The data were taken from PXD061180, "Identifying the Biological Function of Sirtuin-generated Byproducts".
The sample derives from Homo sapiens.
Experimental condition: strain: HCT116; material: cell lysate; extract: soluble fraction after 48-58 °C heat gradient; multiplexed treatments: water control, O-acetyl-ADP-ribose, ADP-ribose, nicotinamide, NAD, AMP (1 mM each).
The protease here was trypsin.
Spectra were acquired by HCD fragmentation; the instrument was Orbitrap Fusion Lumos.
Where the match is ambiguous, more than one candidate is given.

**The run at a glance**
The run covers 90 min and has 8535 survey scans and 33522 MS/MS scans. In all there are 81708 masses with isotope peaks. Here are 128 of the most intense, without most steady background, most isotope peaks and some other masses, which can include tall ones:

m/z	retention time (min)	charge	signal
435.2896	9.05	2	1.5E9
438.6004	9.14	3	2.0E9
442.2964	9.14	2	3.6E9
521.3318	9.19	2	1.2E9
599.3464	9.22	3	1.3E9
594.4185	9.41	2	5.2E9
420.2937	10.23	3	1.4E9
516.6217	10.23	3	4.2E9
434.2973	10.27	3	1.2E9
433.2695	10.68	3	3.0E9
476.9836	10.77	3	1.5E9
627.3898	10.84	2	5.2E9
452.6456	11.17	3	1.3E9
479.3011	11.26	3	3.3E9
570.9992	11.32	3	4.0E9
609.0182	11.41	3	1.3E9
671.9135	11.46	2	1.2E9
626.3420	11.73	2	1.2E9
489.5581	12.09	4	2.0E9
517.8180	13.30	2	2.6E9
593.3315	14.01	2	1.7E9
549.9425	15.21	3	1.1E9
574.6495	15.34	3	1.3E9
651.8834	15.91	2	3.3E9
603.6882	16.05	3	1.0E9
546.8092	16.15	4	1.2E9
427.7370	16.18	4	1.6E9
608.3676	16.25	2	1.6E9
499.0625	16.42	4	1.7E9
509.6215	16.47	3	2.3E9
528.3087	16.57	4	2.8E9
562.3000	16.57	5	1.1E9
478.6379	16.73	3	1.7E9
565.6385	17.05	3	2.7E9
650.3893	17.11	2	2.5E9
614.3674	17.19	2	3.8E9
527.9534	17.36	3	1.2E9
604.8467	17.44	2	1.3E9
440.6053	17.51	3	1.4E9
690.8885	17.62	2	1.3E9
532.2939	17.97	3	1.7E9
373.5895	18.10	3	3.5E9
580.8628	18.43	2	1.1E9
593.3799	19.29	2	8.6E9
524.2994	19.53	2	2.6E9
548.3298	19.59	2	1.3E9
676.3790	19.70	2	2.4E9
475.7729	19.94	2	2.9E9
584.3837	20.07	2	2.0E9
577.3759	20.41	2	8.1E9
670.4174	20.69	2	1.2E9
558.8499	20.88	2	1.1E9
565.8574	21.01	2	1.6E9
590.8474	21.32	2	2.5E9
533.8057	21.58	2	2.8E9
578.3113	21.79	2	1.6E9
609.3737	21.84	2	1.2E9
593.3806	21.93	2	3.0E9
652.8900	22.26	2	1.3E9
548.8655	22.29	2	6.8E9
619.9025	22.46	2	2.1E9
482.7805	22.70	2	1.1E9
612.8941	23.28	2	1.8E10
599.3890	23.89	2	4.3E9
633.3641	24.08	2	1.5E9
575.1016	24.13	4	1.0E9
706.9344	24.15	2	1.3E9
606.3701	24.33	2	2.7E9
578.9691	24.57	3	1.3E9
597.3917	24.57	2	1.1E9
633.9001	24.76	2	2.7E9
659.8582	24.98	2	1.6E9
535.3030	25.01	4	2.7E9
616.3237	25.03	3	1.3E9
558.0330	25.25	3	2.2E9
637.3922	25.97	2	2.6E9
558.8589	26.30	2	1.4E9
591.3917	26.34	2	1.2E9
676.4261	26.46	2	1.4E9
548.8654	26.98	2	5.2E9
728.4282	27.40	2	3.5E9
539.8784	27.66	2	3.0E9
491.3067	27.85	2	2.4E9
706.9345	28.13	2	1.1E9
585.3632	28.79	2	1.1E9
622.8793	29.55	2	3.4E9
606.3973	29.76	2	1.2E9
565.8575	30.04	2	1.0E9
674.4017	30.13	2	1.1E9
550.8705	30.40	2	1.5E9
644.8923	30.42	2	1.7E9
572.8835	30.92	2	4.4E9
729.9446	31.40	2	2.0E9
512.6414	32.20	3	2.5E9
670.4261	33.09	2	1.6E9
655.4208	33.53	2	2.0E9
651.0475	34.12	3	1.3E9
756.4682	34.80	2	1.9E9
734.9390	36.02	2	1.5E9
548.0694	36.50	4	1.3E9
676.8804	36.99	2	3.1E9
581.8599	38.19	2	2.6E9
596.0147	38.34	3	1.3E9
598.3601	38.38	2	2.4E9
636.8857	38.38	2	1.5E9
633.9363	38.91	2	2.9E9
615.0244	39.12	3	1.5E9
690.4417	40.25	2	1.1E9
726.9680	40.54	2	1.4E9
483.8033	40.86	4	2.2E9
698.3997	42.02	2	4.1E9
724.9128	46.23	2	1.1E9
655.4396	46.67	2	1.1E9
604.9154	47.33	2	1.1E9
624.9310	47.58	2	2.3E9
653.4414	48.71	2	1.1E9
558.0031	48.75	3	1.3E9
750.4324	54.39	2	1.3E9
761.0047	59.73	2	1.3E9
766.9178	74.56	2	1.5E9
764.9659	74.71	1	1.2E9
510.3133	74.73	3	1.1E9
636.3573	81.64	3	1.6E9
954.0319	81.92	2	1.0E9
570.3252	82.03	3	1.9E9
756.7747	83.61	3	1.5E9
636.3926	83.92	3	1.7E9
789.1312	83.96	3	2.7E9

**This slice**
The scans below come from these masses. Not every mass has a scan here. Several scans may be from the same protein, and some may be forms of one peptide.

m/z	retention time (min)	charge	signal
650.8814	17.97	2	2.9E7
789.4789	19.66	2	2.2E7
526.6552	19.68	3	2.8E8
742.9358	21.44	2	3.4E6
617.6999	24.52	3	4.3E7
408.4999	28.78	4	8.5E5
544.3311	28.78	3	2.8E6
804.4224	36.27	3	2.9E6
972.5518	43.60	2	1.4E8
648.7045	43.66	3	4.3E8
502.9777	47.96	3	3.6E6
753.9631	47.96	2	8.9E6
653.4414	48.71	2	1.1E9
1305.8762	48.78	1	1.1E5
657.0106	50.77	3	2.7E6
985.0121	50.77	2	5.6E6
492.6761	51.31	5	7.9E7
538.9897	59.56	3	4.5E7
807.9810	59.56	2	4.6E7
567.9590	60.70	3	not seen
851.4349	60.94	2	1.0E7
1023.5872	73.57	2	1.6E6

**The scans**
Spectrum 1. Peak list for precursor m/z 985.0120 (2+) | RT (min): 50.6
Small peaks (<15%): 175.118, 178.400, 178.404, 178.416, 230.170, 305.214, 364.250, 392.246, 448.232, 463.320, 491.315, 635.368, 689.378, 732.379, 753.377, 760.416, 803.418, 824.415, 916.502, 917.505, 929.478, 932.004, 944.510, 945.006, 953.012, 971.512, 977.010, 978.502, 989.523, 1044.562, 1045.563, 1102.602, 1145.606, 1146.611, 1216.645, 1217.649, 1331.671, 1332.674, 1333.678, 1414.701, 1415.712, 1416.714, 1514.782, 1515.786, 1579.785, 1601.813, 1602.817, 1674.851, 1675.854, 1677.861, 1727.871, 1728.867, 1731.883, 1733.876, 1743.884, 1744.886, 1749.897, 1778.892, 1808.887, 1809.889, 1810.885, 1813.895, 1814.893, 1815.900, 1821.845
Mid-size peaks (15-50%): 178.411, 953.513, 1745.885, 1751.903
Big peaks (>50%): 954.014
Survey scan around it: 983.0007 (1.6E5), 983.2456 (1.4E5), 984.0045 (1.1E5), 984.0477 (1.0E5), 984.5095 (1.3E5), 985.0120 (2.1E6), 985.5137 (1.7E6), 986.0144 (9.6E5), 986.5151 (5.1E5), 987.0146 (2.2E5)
Best match: [TMTpro]-SVM[Oxidation]DATQIAGLNC[Carbamidomethyl]LR (confidence 90%)
From: Heat shock 70 kDa protein 4 (HSPA4, P34932)
Ion assignments: 953.012 -> prec-CH4SO^2 | 463.320 -> a2 | 392.246 -> b1 | 1216.645 -> y11 | 689.378 -> b4-CH4SO | 175.118 -> y1 | 491.315 -> b2 | 1333.678 -> y12 iso2 | 803.418 -> y7 | 753.377 -> b4 | 364.250 -> a1 | 1332.674 -> y12 iso1 | 305.214 -> intact tag | 1146.611 -> y10 iso1 | 1044.562 -> y9 | 989.523 -> b7-CH4SO | 1145.606 -> y10 | 1102.602 -> b8-CH4SO | 1414.701 -> y13-CH4SO | 732.379 -> y6 | 916.502 -> y8 | 448.232 -> y3 | 760.416 -> b5-CH4SO | 1331.671 -> y12 | 824.415 -> b5

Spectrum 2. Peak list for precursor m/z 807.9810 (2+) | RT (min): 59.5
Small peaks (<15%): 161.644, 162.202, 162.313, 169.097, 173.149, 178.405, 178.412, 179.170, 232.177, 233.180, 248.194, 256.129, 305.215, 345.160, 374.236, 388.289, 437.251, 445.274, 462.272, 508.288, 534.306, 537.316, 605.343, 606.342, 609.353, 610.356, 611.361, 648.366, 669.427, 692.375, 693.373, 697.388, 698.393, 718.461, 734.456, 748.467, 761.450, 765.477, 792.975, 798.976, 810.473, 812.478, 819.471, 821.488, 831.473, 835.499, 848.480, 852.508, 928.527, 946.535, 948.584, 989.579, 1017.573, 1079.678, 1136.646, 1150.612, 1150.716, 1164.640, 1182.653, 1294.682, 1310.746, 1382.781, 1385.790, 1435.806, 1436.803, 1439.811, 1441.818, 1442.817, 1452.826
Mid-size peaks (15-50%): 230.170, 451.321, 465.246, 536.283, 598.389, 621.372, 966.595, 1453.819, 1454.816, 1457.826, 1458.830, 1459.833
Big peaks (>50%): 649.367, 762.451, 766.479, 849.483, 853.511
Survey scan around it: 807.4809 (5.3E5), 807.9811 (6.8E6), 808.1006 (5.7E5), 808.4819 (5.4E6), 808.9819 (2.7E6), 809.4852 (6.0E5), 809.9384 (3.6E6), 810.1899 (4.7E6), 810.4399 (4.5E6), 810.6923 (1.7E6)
Best match: [TMTpro]-C[Carbamidomethyl]AILSPAFK[TMTpro] (confidence 99%)
From: Heat shock 70 kDa protein 4 (HSPA4, P34932) (or a close relative)
Ion assignments: 766.479 -> y4 | 649.367 -> b3 | 849.483 -> b5 | 762.451 -> b4 | 853.511 -> y5 | 536.283 -> b2 | 966.595 -> y6 | 451.321 -> y1 | 465.246 -> b1 | 598.389 -> y2 | 621.372 -> a3 | 1017.573 -> b7 | 305.215 -> intact tag | 1079.678 -> y7 | 831.473 -> b5-H2O | 1150.716 -> y8 | 1164.640 -> b8 | 508.288 -> a2 | 437.251 -> a1 | 821.488 -> a5 | 669.427 -> y3 | 734.456 -> a4 | 1136.646 -> a8 | 798.976 -> prec-H2O^2 | 835.499 -> y5-H2O | 989.579 -> a7 | 748.467 -> y4-H2O | 946.535 -> b6 | 948.584 -> y6-H2O | 928.527 -> b6-H2O | 169.097 -> PA internal | 256.129 -> SPA internal

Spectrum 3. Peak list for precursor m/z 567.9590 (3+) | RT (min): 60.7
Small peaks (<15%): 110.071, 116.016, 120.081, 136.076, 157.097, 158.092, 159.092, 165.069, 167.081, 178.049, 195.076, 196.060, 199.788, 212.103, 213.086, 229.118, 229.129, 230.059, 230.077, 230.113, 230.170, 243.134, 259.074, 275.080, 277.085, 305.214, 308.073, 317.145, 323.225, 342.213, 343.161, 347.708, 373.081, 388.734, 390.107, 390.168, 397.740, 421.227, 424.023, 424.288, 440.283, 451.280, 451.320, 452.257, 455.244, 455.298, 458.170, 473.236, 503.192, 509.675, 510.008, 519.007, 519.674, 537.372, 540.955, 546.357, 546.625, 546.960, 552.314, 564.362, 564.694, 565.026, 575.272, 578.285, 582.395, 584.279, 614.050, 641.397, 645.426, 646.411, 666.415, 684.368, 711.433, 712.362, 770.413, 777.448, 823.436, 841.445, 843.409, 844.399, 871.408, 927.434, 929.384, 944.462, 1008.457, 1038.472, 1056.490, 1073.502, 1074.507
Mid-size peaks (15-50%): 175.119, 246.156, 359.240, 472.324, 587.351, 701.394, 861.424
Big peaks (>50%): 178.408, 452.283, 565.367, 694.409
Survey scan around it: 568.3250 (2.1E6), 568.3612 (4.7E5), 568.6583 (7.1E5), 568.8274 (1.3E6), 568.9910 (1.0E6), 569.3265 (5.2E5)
Best match: [TMTpro]-FLEM[Oxidation]C[Carbamidomethyl]NDLLAR (confidence 99%)
From: Heat shock 70 kDa protein 4 (HSPA4, P34932)
Ion assignments: 452.283 -> b1 | 565.367 -> b2 | 694.409 -> b3 | 861.424 -> y7 | 472.324 -> y4 | 701.394 -> y6 | 587.351 -> y5 | 359.240 -> y3 | 175.119 -> y1 | 246.156 -> y2 | 424.288 -> a1 | 841.445 -> b4 | 277.085 -> EM[Oxidation] internal | 844.399 -> y7-NH3 | 666.415 -> a3 | 684.368 -> y6-NH3 | 537.372 -> a2 | 305.214 -> intact tag | 390.107 -> C[Carbamidomethyl]ND internal | 944.462 -> y8-CH4SO | 259.074 -> EM[Oxidation]-H2O internal | 777.448 -> b4-CH4SO | 120.081 -> immonium F | 546.960 -> prec-CH4SO^3 iso1 | 229.129 -> y2-NH3 | 275.080 -> C[Carbamidomethyl]N internal | 343.161 -> NDL internal | 546.625 -> prec-CH4SO^3 | 158.092 -> y1-NH3 | 823.436 -> b4-H2O | 342.213 -> y3-NH3 | 1074.507 -> y9-CH4SO iso1 | 1073.502 -> y9-CH4SO | 1008.457 -> y8 | 243.134 -> LE internal | 308.073 -> M[Oxidation]C[Carbamidomethyl] internal | 230.077 -> ND internal | 229.118 -> DL internal | 390.168 -> LEM[Oxidation] internal | 843.409 -> y7-H2O | 503.192 -> C[Carbamidomethyl]NDL internal | 455.298 -> y4-NH3

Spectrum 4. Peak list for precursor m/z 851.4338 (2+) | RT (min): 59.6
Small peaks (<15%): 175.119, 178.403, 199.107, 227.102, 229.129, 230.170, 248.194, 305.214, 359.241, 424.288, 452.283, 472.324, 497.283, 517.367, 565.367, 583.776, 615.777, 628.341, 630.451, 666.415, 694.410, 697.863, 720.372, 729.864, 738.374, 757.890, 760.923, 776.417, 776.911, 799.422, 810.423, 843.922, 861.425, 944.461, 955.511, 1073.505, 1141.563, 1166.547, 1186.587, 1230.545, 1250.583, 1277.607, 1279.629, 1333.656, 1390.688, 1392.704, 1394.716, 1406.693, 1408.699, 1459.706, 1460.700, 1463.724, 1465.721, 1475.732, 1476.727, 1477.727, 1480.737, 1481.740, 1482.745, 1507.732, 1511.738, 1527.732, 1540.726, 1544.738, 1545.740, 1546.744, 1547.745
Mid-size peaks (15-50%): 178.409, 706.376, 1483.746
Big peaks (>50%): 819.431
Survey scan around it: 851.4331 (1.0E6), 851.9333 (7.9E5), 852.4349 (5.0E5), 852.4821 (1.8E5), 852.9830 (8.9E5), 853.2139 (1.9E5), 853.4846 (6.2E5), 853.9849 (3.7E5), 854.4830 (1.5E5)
The same neutral mass as scan 3, in a different charge state. The peaks in common include that scan's b1, b2, b3, y1, y3, y4 and y7.
Best match: [TMTpro]-FLEM[Oxidation]C[Carbamidomethyl]NDLLAR (confidence 90%)
From: Heat shock 70 kDa protein 4 (HSPA4, P34932)
Ion assignments: 819.431 -> prec-CH4SO^2 | 472.324 -> y4 | 175.119 -> y1 | 452.283 -> b1 | 1166.547 -> b7-CH4SO | 944.461 -> y8-CH4SO | 1186.587 -> y10-CH4SO | 694.410 -> b3 | 1073.505 -> y9-CH4SO | 565.367 -> b2 | 424.288 -> a1 | 1230.545 -> b7 | 305.214 -> intact tag | 229.129 -> y2-NH3 | 861.425 -> y7 | 666.415 -> a3 | 1279.629 -> b8-CH4SO | 1250.583 -> y10 | 359.241 -> y3

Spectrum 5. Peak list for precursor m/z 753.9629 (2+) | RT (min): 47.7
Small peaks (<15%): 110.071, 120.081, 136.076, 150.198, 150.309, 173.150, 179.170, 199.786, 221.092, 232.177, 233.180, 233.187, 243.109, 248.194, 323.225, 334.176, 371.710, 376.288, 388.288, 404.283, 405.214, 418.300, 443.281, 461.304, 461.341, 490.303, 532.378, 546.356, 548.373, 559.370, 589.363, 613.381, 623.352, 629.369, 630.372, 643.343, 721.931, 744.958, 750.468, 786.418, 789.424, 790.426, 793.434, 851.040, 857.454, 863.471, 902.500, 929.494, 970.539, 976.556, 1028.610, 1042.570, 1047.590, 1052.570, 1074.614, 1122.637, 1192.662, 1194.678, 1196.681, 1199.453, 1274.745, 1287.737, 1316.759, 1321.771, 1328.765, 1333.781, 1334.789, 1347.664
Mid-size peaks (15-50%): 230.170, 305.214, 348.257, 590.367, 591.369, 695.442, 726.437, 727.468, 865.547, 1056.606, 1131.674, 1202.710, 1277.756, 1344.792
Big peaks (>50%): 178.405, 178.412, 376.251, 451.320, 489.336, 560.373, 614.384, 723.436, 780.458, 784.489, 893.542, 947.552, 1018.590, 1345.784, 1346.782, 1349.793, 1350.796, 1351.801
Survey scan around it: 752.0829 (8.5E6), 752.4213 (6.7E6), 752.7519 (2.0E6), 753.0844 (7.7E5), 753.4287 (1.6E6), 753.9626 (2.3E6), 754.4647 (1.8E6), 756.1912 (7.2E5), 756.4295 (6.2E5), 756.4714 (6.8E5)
Best match: [TMTpro]-ALAYGIYK[TMTpro] (confidence 99%)
From: Heat shock 70 kDa protein 4 (HSPA4, P34932) (or a close relative)
Ion assignments: 560.373 -> b3 | 489.336 -> b2 | 376.251 -> b1 | 614.384 -> y2 | 784.489 -> y4 | 780.458 -> b5 | 947.552 -> y5 | 451.320 -> y1 | 893.542 -> b6 | 723.436 -> b4 | 1018.590 -> y6 | 305.214 -> intact tag | 1131.674 -> y7 | 1056.606 -> b7 | 865.547 -> a6 | 727.468 -> y3 | 348.257 -> a1 | 695.442 -> a4 | 532.378 -> a3 | 461.341 -> a2 | 1028.610 -> a7 | 136.076 -> immonium Y | 744.958 -> prec-H2O^2 | 334.176 -> YGI internal | 405.214 -> LAYG internal | 221.092 -> YG internal

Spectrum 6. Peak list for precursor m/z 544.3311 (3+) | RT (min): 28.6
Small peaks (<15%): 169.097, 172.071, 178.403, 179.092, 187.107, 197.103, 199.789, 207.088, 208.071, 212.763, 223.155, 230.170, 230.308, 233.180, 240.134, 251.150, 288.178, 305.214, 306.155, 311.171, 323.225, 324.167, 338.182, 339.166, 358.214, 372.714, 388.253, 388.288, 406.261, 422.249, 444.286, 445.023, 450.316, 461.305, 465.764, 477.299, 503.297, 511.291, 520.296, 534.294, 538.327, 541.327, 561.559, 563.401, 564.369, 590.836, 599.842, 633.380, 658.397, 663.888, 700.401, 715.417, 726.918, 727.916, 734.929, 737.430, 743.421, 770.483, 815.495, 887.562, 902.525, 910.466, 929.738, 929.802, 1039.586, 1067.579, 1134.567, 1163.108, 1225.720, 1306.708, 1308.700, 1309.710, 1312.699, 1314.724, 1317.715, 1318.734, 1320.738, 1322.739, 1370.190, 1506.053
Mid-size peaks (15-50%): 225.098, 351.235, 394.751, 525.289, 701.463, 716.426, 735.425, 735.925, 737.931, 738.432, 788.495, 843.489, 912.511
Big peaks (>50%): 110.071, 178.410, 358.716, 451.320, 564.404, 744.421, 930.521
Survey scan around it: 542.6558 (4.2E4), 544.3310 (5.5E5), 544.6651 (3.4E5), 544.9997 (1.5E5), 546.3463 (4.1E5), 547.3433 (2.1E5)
Best match: [TMTpro]-TAD[Dehydrated]GIVSHLK[TMTpro] (confidence 85%); or another sequence or form (confidence 15%)
From: Protein disulfide-isomerase A3 (PDIA3, P30101)
Ion assignments: 451.320 -> y1 | 564.404 -> y2 | 744.421 -> b5 | 110.071 -> immonium H | 930.521 -> b7 | 843.489 -> b6 | 716.426 -> a5 | 351.235 -> y3^2 | 912.511 -> b7-H2O | 788.495 -> y4 | 701.463 -> y3 | 394.751 -> y4^2 | 225.098 -> SH internal | 525.289 -> b8-H2O^2 | 406.261 -> b1 | 534.294 -> b8^2 | 197.103 -> SH-CO internal | 477.299 -> b2 | 305.214 -> intact tag | 251.150 -> HL internal | 815.495 -> a6 | 223.155 -> HL-CO internal | 887.562 -> y5 | 902.525 -> a7 | 338.182 -> SHL internal | 444.286 -> y5^2 | 1067.579 -> b8 | 770.483 -> y4-H2O | 590.836 -> b9^2 | 207.088 -> SH-H2O internal | 538.327 -> prec-H2O^3 | 187.107 -> VS internal | 339.166 -> AD[Dehydrated]GI internal | 324.167 -> VSH internal | 1225.720 -> y9 | 1039.586 -> a8 | 306.155 -> VSH-H2O internal | 169.097 -> VS-H2O internal

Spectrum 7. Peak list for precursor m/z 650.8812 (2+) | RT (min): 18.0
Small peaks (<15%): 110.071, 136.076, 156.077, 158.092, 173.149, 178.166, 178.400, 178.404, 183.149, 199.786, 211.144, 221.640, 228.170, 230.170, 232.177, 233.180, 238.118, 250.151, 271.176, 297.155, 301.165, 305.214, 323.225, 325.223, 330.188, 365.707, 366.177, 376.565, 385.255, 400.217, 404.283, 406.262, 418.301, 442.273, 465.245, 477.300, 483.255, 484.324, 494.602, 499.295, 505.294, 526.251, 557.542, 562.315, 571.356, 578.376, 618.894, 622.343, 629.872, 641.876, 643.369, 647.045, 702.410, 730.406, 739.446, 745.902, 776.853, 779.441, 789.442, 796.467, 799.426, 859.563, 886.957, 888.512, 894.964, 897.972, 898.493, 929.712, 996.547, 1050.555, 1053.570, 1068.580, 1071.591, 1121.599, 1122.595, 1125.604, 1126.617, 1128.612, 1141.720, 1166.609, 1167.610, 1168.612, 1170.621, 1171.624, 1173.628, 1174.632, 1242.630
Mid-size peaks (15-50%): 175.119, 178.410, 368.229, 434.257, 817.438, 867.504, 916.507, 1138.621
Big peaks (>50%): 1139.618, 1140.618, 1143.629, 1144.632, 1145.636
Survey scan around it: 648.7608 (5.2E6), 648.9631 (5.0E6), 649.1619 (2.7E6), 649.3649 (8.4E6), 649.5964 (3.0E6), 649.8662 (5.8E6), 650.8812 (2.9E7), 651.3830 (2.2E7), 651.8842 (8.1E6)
Best match: [TMTpro]-Q[Deamidated]AGPASVPLR (confidence 99%)
From: Protein disulfide-isomerase A3 (PDIA3, P30101)
Ion assignments: 867.504 -> y9 | 368.229 -> y3-NH3 | 175.119 -> y1 | 817.438 -> b6 | 434.257 -> b1 | 916.507 -> b7 | 385.255 -> y3 | 796.467 -> y8 | 505.294 -> b2 | 562.315 -> b3 | 898.493 -> b7-H2O | 799.426 -> b6-H2O | 641.876 -> prec-H2O^2 | 888.512 -> a7 | 730.406 -> b5 | 305.214 -> intact tag | 739.446 -> y7 | 271.176 -> y2-NH3 | 406.262 -> a1 | 158.092 -> y1-NH3 | 571.356 -> y5 | 484.324 -> y4 | 789.442 -> a6 | 477.300 -> a2 | 779.441 -> y8-NH3 | 702.410 -> a5 | 297.155 -> AGPA internal

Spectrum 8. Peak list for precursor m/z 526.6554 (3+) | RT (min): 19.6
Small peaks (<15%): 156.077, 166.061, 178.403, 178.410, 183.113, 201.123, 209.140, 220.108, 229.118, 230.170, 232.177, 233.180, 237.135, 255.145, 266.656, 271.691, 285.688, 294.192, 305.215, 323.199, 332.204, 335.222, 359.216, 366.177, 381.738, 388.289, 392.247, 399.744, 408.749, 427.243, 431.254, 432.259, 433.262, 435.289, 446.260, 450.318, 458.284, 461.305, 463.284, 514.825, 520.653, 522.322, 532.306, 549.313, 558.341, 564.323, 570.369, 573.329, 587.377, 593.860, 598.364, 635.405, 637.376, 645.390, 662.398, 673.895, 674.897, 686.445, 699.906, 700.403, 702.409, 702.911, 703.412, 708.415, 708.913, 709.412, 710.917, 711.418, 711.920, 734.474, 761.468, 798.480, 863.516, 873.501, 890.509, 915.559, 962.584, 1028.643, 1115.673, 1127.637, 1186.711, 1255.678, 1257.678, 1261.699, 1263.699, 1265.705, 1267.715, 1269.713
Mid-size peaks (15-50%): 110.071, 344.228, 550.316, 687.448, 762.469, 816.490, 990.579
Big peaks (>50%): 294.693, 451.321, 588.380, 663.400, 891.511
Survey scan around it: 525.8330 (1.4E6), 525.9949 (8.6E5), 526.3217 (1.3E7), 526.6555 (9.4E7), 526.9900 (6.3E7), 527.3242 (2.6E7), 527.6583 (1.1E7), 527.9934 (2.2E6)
Best match: [TMTpro]-SASLVEVHK[TMTpro] (confidence 99%)
From: Heat shock 70 kDa protein 4 (HSPA4, P34932)
Ion assignments: 663.400 -> b4 | 294.693 -> y2^2 | 891.511 -> b6 | 588.380 -> y2 | 451.321 -> y1 | 762.469 -> b5 | 550.316 -> b3 | 110.071 -> immonium H | 990.579 -> b7 | 687.448 -> y3 | 816.490 -> y4 | 344.228 -> y3^2 | 532.306 -> b3-H2O | 305.215 -> intact tag | 635.405 -> a4 | 645.390 -> b4-H2O | 463.284 -> b2 | 915.559 -> y5 | 863.516 -> a6 | 229.118 -> VE internal | 399.744 -> y4-H2O^2 | 408.749 -> y4^2 | 798.480 -> y4-H2O | 237.135 -> VH internal | 392.247 -> b1 | 570.369 -> y2-H2O | 520.653 -> prec-H2O^3 | 734.474 -> a5 | 962.584 -> a7 | 458.284 -> y5^2 | 201.123 -> SL internal | 564.323 -> b8^2 | 209.140 -> VH-CO internal | 366.177 -> EVH internal | 522.322 -> a3 | 1115.673 -> y7 | 593.860 -> y8^2 | 1028.643 -> y6 | 873.501 -> b6-H2O | 558.341 -> y7^2 | 514.825 -> y6^2 | 1186.711 -> y8 | 435.289 -> a2 | 183.113 -> SL-H2O internal | 1127.637 -> b8

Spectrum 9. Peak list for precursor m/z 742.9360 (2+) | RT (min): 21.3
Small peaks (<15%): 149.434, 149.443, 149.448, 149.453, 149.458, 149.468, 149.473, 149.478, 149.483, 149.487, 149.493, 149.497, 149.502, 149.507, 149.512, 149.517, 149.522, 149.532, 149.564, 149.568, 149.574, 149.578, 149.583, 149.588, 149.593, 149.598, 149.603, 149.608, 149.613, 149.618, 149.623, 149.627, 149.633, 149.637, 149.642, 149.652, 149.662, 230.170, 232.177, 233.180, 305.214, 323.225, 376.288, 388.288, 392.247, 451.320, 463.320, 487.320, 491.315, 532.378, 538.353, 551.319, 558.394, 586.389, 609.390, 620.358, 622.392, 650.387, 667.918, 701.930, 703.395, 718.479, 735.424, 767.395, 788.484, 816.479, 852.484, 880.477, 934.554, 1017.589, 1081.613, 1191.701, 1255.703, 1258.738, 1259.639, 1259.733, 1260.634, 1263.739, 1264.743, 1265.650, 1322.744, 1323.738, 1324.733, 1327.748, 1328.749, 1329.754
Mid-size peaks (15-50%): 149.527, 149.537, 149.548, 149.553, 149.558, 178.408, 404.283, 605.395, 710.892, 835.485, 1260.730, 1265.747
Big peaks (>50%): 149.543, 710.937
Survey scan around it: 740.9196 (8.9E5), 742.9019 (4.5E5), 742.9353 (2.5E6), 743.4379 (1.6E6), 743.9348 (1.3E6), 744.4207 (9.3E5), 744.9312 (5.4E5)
Best match: [TMTpro]-VM[Oxidation]VPEASK[TMTpro] (confidence 90%)
From: Hydroxyacyl-thioester dehydratase type 2, mitochondrial (HTD2, P86397)
Ion assignments: 710.937 -> prec-CH4SO^2 | 835.485 -> y5 | 404.283 -> b1 | 451.320 -> y1 | 586.389 -> b3-CH4SO | 376.288 -> a1 | 305.214 -> intact tag | 551.319 -> b2 | 650.387 -> b3 | 1017.589 -> y7-CH4SO | 487.320 -> b2-CH4SO | 538.353 -> y2 | 609.390 -> y3 | 934.554 -> y6 | 622.392 -> a3

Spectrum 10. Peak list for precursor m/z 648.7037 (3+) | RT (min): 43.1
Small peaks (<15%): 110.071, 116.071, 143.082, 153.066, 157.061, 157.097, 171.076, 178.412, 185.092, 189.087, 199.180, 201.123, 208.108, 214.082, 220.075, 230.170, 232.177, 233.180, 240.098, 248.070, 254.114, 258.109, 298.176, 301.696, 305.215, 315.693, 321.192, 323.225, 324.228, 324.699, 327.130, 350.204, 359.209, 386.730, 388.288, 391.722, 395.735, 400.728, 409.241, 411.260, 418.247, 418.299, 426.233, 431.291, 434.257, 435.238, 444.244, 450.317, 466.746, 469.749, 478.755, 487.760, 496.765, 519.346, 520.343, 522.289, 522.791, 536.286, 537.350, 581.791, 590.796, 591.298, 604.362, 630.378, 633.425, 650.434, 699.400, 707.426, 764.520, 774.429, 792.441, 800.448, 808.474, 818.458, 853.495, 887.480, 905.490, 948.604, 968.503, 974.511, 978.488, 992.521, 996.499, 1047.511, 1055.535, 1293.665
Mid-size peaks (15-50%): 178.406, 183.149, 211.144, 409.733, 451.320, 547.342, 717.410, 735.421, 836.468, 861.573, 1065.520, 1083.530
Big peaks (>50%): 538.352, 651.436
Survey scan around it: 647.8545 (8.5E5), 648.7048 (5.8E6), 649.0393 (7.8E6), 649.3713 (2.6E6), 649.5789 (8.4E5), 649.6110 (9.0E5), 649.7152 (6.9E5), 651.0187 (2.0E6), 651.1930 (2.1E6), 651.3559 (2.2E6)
Best match: [TMTpro]-ELTSTC[Carbamidomethyl]SPIISK[TMTpro] (confidence 99%)
From: Heat shock 70 kDa protein 4 (HSPA4, P34932)
Ion assignments: 538.352 -> y2 | 651.436 -> y3 | 451.320 -> y1 | 183.149 -> PI-CO internal | 1083.530 -> b7 | 861.573 -> y5 | 1065.520 -> b7-H2O | 547.342 -> b2 | 735.421 -> b4 | 211.144 -> PI internal | 836.468 -> b5 | 717.410 -> b4-H2O | 434.257 -> b1 | 818.458 -> b5-H2O | 764.520 -> y4 | 996.499 -> b6 | 1055.535 -> a7 | 630.378 -> b3-H2O | 305.215 -> intact tag | 968.503 -> a6 | 431.291 -> y5^2 | 298.176 -> SPI internal | 978.488 -> b6-H2O | 185.092 -> SP internal | 324.228 -> PII internal | 1293.665 -> b9 | 948.604 -> y6 | 157.097 -> SP-CO internal | 171.076 -> TS-H2O internal | 520.343 -> y2-H2O | 633.425 -> y3-H2O | 808.474 -> a5 | 411.260 -> SPII internal | 248.070 -> C[Carbamidomethyl]S internal | 707.426 -> a4 | 220.075 -> C[Carbamidomethyl]S-CO internal | 201.123 -> IS internal | 519.346 -> a2 | 189.087 -> TS internal

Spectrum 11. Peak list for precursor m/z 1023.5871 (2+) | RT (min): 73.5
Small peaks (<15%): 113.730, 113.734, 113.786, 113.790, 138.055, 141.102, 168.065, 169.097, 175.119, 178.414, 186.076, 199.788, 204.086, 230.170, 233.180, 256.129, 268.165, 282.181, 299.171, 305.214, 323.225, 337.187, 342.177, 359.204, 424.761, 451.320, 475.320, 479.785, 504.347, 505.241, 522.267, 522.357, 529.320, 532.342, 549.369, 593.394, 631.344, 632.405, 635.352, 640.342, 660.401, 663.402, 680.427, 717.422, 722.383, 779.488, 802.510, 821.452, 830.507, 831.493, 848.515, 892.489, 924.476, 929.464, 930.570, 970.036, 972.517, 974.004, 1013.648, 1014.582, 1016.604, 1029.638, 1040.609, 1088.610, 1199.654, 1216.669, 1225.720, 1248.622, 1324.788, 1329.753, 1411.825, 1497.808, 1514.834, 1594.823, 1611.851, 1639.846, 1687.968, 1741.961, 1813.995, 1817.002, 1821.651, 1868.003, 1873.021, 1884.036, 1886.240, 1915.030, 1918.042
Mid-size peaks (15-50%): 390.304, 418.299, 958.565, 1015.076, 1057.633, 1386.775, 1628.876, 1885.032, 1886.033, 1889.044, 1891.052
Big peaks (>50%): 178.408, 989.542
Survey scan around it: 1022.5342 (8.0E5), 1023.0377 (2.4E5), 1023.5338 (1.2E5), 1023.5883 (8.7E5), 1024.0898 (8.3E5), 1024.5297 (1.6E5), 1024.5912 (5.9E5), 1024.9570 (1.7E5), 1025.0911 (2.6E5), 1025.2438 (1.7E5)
Best match: [TMTpro]-INQGLQVPAVSLYPSR (confidence 99%)
From: Rap guanine nucleotide exchange factor 2 (RAPGEF2, Q9Y4G8)
Ion assignments: 989.542 -> y9 | 1628.876 -> y15 | 1057.633 -> b7 | 418.299 -> b1 | 958.565 -> b6 | 1386.775 -> y13 | 1015.076 -> prec-NH3^2 | 390.304 -> a1 | 1088.610 -> y10 | 1216.669 -> y11 | 359.204 -> y3 | 717.422 -> b4 | 1514.834 -> y14 | 532.342 -> b2 | 830.507 -> b5 | 722.383 -> y6 | 305.214 -> intact tag | 660.401 -> b3 | 522.267 -> y4 | 1329.753 -> y12 | 1014.582 -> prec-H2O^2 | 342.177 -> y3-NH3 | 802.510 -> a5 | 1611.851 -> y15-NH3 | 169.097 -> PA internal | 1029.638 -> a7 | 1497.808 -> y14-NH3 | 175.119 -> y1 | 1324.788 -> b10 | 632.405 -> a3 | 631.344 -> PAVSLY internal | 930.570 -> a6 | 821.452 -> y7 | 1687.968 -> b13 | 892.489 -> y8 | 1040.609 -> b7-NH3 | 1225.720 -> b9 | 268.165 -> VPA internal | 635.352 -> y5 | 1199.654 -> y11-NH3 | 141.102 -> PA-CO internal | 505.241 -> y4-NH3 | 1411.825 -> b11 | 972.517 -> y9-NH3 | 299.171 -> QGL internal | 504.347 -> a2

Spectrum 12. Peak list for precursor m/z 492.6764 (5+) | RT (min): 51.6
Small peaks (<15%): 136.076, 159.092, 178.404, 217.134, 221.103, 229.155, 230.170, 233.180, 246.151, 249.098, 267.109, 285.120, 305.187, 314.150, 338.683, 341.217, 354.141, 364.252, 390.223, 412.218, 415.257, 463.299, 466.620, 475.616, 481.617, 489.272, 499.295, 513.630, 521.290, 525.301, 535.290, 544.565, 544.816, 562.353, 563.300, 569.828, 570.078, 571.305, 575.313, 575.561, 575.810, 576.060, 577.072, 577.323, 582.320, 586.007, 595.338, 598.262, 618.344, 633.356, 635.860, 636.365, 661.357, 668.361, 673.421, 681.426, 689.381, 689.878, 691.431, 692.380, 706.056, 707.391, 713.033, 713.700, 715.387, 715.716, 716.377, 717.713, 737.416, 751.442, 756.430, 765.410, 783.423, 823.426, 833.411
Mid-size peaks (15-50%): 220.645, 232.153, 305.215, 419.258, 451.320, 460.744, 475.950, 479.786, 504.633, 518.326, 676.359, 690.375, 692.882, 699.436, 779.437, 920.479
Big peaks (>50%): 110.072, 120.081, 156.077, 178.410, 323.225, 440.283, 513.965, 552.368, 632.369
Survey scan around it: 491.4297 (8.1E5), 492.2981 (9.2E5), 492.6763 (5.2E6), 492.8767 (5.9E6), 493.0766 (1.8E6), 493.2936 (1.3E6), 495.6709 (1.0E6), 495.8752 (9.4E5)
Best match: not identified

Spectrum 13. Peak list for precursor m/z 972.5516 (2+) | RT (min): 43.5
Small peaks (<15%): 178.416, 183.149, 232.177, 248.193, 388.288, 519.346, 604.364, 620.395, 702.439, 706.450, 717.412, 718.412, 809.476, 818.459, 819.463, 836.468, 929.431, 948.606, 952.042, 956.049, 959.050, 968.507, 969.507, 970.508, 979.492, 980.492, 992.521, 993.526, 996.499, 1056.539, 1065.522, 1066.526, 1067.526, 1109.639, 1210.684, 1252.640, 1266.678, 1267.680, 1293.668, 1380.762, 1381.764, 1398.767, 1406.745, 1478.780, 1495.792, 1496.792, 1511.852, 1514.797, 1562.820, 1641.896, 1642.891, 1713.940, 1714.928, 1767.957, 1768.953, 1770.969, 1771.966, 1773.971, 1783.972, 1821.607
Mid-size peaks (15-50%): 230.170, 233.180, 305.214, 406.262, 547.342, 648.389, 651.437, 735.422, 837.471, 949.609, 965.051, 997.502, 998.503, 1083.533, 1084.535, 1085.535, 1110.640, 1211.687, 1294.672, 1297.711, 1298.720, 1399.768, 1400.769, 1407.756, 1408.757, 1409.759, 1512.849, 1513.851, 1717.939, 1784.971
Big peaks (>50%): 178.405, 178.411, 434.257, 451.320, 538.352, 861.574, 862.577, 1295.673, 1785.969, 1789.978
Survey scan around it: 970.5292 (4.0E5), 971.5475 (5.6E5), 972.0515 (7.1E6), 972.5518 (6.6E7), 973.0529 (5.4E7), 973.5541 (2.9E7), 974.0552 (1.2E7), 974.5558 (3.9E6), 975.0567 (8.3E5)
The same neutral mass as scan 10, at another charge and at about the same time. Shared peaks include scan 10's b6, b7, b9, y1, y2, y3, y5 and y6.
Best match: [TMTpro]-ELTSTC[Carbamidomethyl]SPIISK[TMTpro] (confidence 99%)
From: Heat shock 70 kDa protein 4 (HSPA4, P34932)
Ion assignments: 538.352 -> y2 | 434.257 -> b1 | 451.320 -> y1 | 861.574 -> y5 | 547.342 -> b2 | 651.437 -> y3 | 648.389 -> b3 | 305.214 -> intact tag | 735.422 -> b4 | 1083.533 -> b7 | 406.262 -> a1 | 948.606 -> y6 | 836.468 -> b5 | 519.346 -> a2 | 996.499 -> b6 | 1293.668 -> b9 | 717.412 -> b4-H2O | 1065.522 -> b7-H2O | 818.459 -> b5-H2O | 620.395 -> a3 | 1406.745 -> b10 | 968.507 -> a6

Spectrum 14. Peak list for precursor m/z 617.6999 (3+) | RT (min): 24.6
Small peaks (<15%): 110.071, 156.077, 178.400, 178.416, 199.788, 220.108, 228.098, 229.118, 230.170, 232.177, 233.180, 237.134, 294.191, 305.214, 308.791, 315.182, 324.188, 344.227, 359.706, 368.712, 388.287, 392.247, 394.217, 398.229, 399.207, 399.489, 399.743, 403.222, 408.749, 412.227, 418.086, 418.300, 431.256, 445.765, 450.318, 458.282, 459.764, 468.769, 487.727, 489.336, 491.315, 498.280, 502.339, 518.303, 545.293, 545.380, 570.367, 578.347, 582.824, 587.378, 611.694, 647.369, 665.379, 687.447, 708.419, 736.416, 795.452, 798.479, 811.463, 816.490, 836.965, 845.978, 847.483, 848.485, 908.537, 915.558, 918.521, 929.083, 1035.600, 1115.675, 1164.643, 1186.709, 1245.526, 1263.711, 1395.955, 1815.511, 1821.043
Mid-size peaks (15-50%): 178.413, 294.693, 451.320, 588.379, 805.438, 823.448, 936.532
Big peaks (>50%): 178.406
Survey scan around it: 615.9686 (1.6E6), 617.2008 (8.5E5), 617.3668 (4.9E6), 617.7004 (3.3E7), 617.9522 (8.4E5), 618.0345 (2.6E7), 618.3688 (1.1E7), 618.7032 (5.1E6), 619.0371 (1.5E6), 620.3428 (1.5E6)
Compared with scan 8, this peptide measures about 273.13 Da heavier. The peaks in common include that scan's y3, y3^2, y4, y4^2, y5, y5^2, y7 and y8. Shifted by that mass: scan 8's b2 to 736.416 (b5 here), b3 to 823.448 (b6 here), b4 to 936.532 (b7 here), b5 to 1035.600 (b8 here), b6 to 1164.643 (b9 here).
Best match: [TMTpro]-SVSSASLVEVHK[TMTpro] (confidence 99%)
From: Heat shock 70 kDa protein 4 (HSPA4, P34932)
Ion assignments: 588.379 -> y2 | 451.320 -> y1 | 294.693 -> y2^2 | 823.448 -> b6 | 805.438 -> b6-H2O | 936.532 -> b7 | 1164.643 -> b9 | 816.490 -> y4 | 687.447 -> y3 | 736.416 -> b5 | 1035.600 -> b8 | 918.521 -> b7-H2O | 915.558 -> y5 | 110.071 -> immonium H | 1263.711 -> b10 | 665.379 -> b4 | 344.227 -> y3^2 | 491.315 -> b2 | 305.214 -> intact tag | 578.347 -> b3 | 408.749 -> y4^2 | 647.369 -> b4-H2O | 798.479 -> y4-H2O | 399.743 -> y4-H2O^2 | 229.118 -> VE internal | 392.247 -> b1 | 611.694 -> prec-H2O^3 | 458.282 -> y5^2 | 908.537 -> a7 | 237.134 -> VH internal | 1186.709 -> y8 | 1115.675 -> y7 | 795.452 -> a6 | 570.367 -> y2-H2O | 708.419 -> a5

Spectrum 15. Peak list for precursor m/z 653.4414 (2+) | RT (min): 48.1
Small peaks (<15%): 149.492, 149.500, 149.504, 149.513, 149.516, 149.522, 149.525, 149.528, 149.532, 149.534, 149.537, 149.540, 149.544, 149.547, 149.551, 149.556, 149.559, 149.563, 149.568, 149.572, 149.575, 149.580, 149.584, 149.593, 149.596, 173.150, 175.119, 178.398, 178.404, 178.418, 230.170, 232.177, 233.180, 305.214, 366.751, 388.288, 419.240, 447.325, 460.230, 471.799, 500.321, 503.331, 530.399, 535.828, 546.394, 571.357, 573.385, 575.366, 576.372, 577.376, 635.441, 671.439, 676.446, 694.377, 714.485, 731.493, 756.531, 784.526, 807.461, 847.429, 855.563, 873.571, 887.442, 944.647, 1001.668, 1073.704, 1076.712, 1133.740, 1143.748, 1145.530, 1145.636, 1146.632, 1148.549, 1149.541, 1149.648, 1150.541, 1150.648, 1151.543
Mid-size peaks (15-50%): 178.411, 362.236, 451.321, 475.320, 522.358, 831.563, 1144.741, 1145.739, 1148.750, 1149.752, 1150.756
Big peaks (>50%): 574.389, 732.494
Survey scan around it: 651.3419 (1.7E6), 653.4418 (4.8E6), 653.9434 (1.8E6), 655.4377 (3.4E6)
Best match: [TMTpro]-GIVPLAK[TMTpro] (confidence 99%)
From: Protein disulfide-isomerase A3 (PDIA3, P30101) (or a close relative)
Ion assignments: 732.494 -> y4 | 574.389 -> b3 | 475.320 -> b2 | 522.358 -> y2 | 451.321 -> y1 | 362.236 -> b1 | 831.563 -> y5 | 447.325 -> a2 | 784.526 -> b5 | 546.394 -> a3 | 855.563 -> b6 | 305.214 -> intact tag | 635.441 -> y3 | 756.531 -> a5 | 944.647 -> y6 | 671.439 -> b4 | 714.485 -> y4-H2O | 366.751 -> y4^2

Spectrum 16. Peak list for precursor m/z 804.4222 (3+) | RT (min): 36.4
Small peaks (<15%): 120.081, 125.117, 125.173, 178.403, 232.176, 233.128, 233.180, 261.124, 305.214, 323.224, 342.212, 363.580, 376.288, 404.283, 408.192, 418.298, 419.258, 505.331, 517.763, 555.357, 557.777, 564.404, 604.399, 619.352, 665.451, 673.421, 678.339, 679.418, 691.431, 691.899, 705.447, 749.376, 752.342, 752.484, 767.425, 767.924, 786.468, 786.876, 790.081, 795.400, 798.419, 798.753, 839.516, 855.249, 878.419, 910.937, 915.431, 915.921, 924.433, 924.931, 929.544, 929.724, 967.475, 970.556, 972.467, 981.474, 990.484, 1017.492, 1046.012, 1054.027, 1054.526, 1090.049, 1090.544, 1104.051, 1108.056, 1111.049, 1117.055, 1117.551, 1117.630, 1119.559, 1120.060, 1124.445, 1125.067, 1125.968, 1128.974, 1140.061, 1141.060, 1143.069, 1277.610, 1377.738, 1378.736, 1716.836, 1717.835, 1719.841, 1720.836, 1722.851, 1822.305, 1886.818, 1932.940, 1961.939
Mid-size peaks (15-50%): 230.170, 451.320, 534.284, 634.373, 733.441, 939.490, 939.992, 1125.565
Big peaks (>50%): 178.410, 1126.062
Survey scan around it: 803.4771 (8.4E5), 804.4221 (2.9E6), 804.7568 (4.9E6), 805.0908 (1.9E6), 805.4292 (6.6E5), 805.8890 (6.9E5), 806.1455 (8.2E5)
Best match: [TMTpro]-NDGSAERPYFMSSTLK[TMTpro] (confidence 99%)
From: Choline transporter-like protein 2 (SLC44A2, Q8IWA5)
Ion assignments: 939.992 -> y14^2 iso1 | 451.320 -> y1 | 534.284 -> b2 | 939.490 -> y14^2 | 798.753 -> prec-NH3^3 | 564.404 -> y2 | 517.763 -> b7^2 | 305.214 -> intact tag | 1378.736 -> y9 iso1 | 1017.492 -> b7-NH3 | 839.516 -> y5 | 1377.738 -> y9 | 878.419 -> b6 | 924.931 -> b14^2 iso1 | 767.924 -> y10^2 iso1 | 749.376 -> b5 | 767.425 -> y10^2 | 924.433 -> b14^2 | 752.484 -> y4 | 970.556 -> y6 | 557.777 -> b8-NH3^2 | 419.258 -> b1 | 798.419 -> prec-H2O^3 | 665.451 -> y3 | 678.339 -> b4 | 915.431 -> b14-H2O^2 | 1277.610 -> b9-NH3 | 972.467 -> b15-NH3^2 | 408.192 -> PYF internal | 915.921 -> b14-NH3^2 | 786.876 -> b11^2 | 1117.630 -> y7 | 120.081 -> immonium F

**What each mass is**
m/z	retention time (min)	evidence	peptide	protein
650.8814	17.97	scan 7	[TMTpro]-Q[Deamidated]AGPASVPLR	PDIA3
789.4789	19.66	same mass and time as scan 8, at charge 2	[TMTpro]-SASLVEVHK[TMTpro]	HSPA4
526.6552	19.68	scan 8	[TMTpro]-SASLVEVHK[TMTpro]	HSPA4
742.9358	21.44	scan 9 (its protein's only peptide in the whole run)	[TMTpro]-VM[Oxidation]VPEASK[TMTpro]	HTD2 (rests on one peptide)
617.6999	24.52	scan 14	[TMTpro]-SVSSASLVEVHK[TMTpro]	HSPA4
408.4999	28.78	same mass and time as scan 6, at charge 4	[TMTpro]-TAD[Dehydrated]GIVSHLK[TMTpro]	PDIA3
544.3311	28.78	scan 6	[TMTpro]-TAD[Dehydrated]GIVSHLK[TMTpro]	PDIA3
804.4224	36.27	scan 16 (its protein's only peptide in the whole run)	[TMTpro]-NDGSAERPYFMSSTLK[TMTpro]	SLC44A2 (rests on one peptide)
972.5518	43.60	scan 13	[TMTpro]-ELTSTC[Carbamidomethyl]SPIISK[TMTpro]	HSPA4
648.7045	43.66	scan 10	[TMTpro]-ELTSTC[Carbamidomethyl]SPIISK[TMTpro]	HSPA4
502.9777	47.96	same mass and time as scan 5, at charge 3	[TMTpro]-ALAYGIYK[TMTpro]	HSPA4 (or a close relative)
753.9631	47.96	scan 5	[TMTpro]-ALAYGIYK[TMTpro]	HSPA4 (or a close relative)
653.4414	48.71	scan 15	[TMTpro]-GIVPLAK[TMTpro]	PDIA3 (or a close relative)
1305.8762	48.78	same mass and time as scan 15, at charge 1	[TMTpro]-GIVPLAK[TMTpro]	PDIA3 (or a close relative)
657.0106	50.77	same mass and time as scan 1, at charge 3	[TMTpro]-SVM[Oxidation]DATQIAGLNC[Carbamidomethyl]LR	HSPA4
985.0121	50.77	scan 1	[TMTpro]-SVM[Oxidation]DATQIAGLNC[Carbamidomethyl]LR	HSPA4
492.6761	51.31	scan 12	unknown	-
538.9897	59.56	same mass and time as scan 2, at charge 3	[TMTpro]-C[Carbamidomethyl]AILSPAFK[TMTpro]	HSPA4 (or a close relative)
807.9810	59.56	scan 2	[TMTpro]-C[Carbamidomethyl]AILSPAFK[TMTpro]	HSPA4 (or a close relative)
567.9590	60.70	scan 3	[TMTpro]-FLEM[Oxidation]C[Carbamidomethyl]NDLLAR	HSPA4
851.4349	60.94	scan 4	[TMTpro]-FLEM[Oxidation]C[Carbamidomethyl]NDLLAR	HSPA4
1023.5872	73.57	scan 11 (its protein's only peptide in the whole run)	[TMTpro]-INQGLQVPAVSLYPSR	RAPGEF2 (rests on one peptide)

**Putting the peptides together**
- Scans 1, 2, 3, 4, 5, 8, 10, 13 and 14: 7 peptides of Heat shock 70 kDa protein 4 (HSPA4, P34932). These scans cover residues 155-169, 178-185, 306-316, 380-388, 491-502 and 774-785 of its 840 residues. 2 of the peptides could also come from a close relative.
- Scans 6, 7 and 15: 3 peptides of Protein disulfide-isomerase A3 (PDIA3, P30101). These scans cover residues 76-82, 120-129 and 131-140 of its 505 residues. 1 of the peptides could also come from a close relative.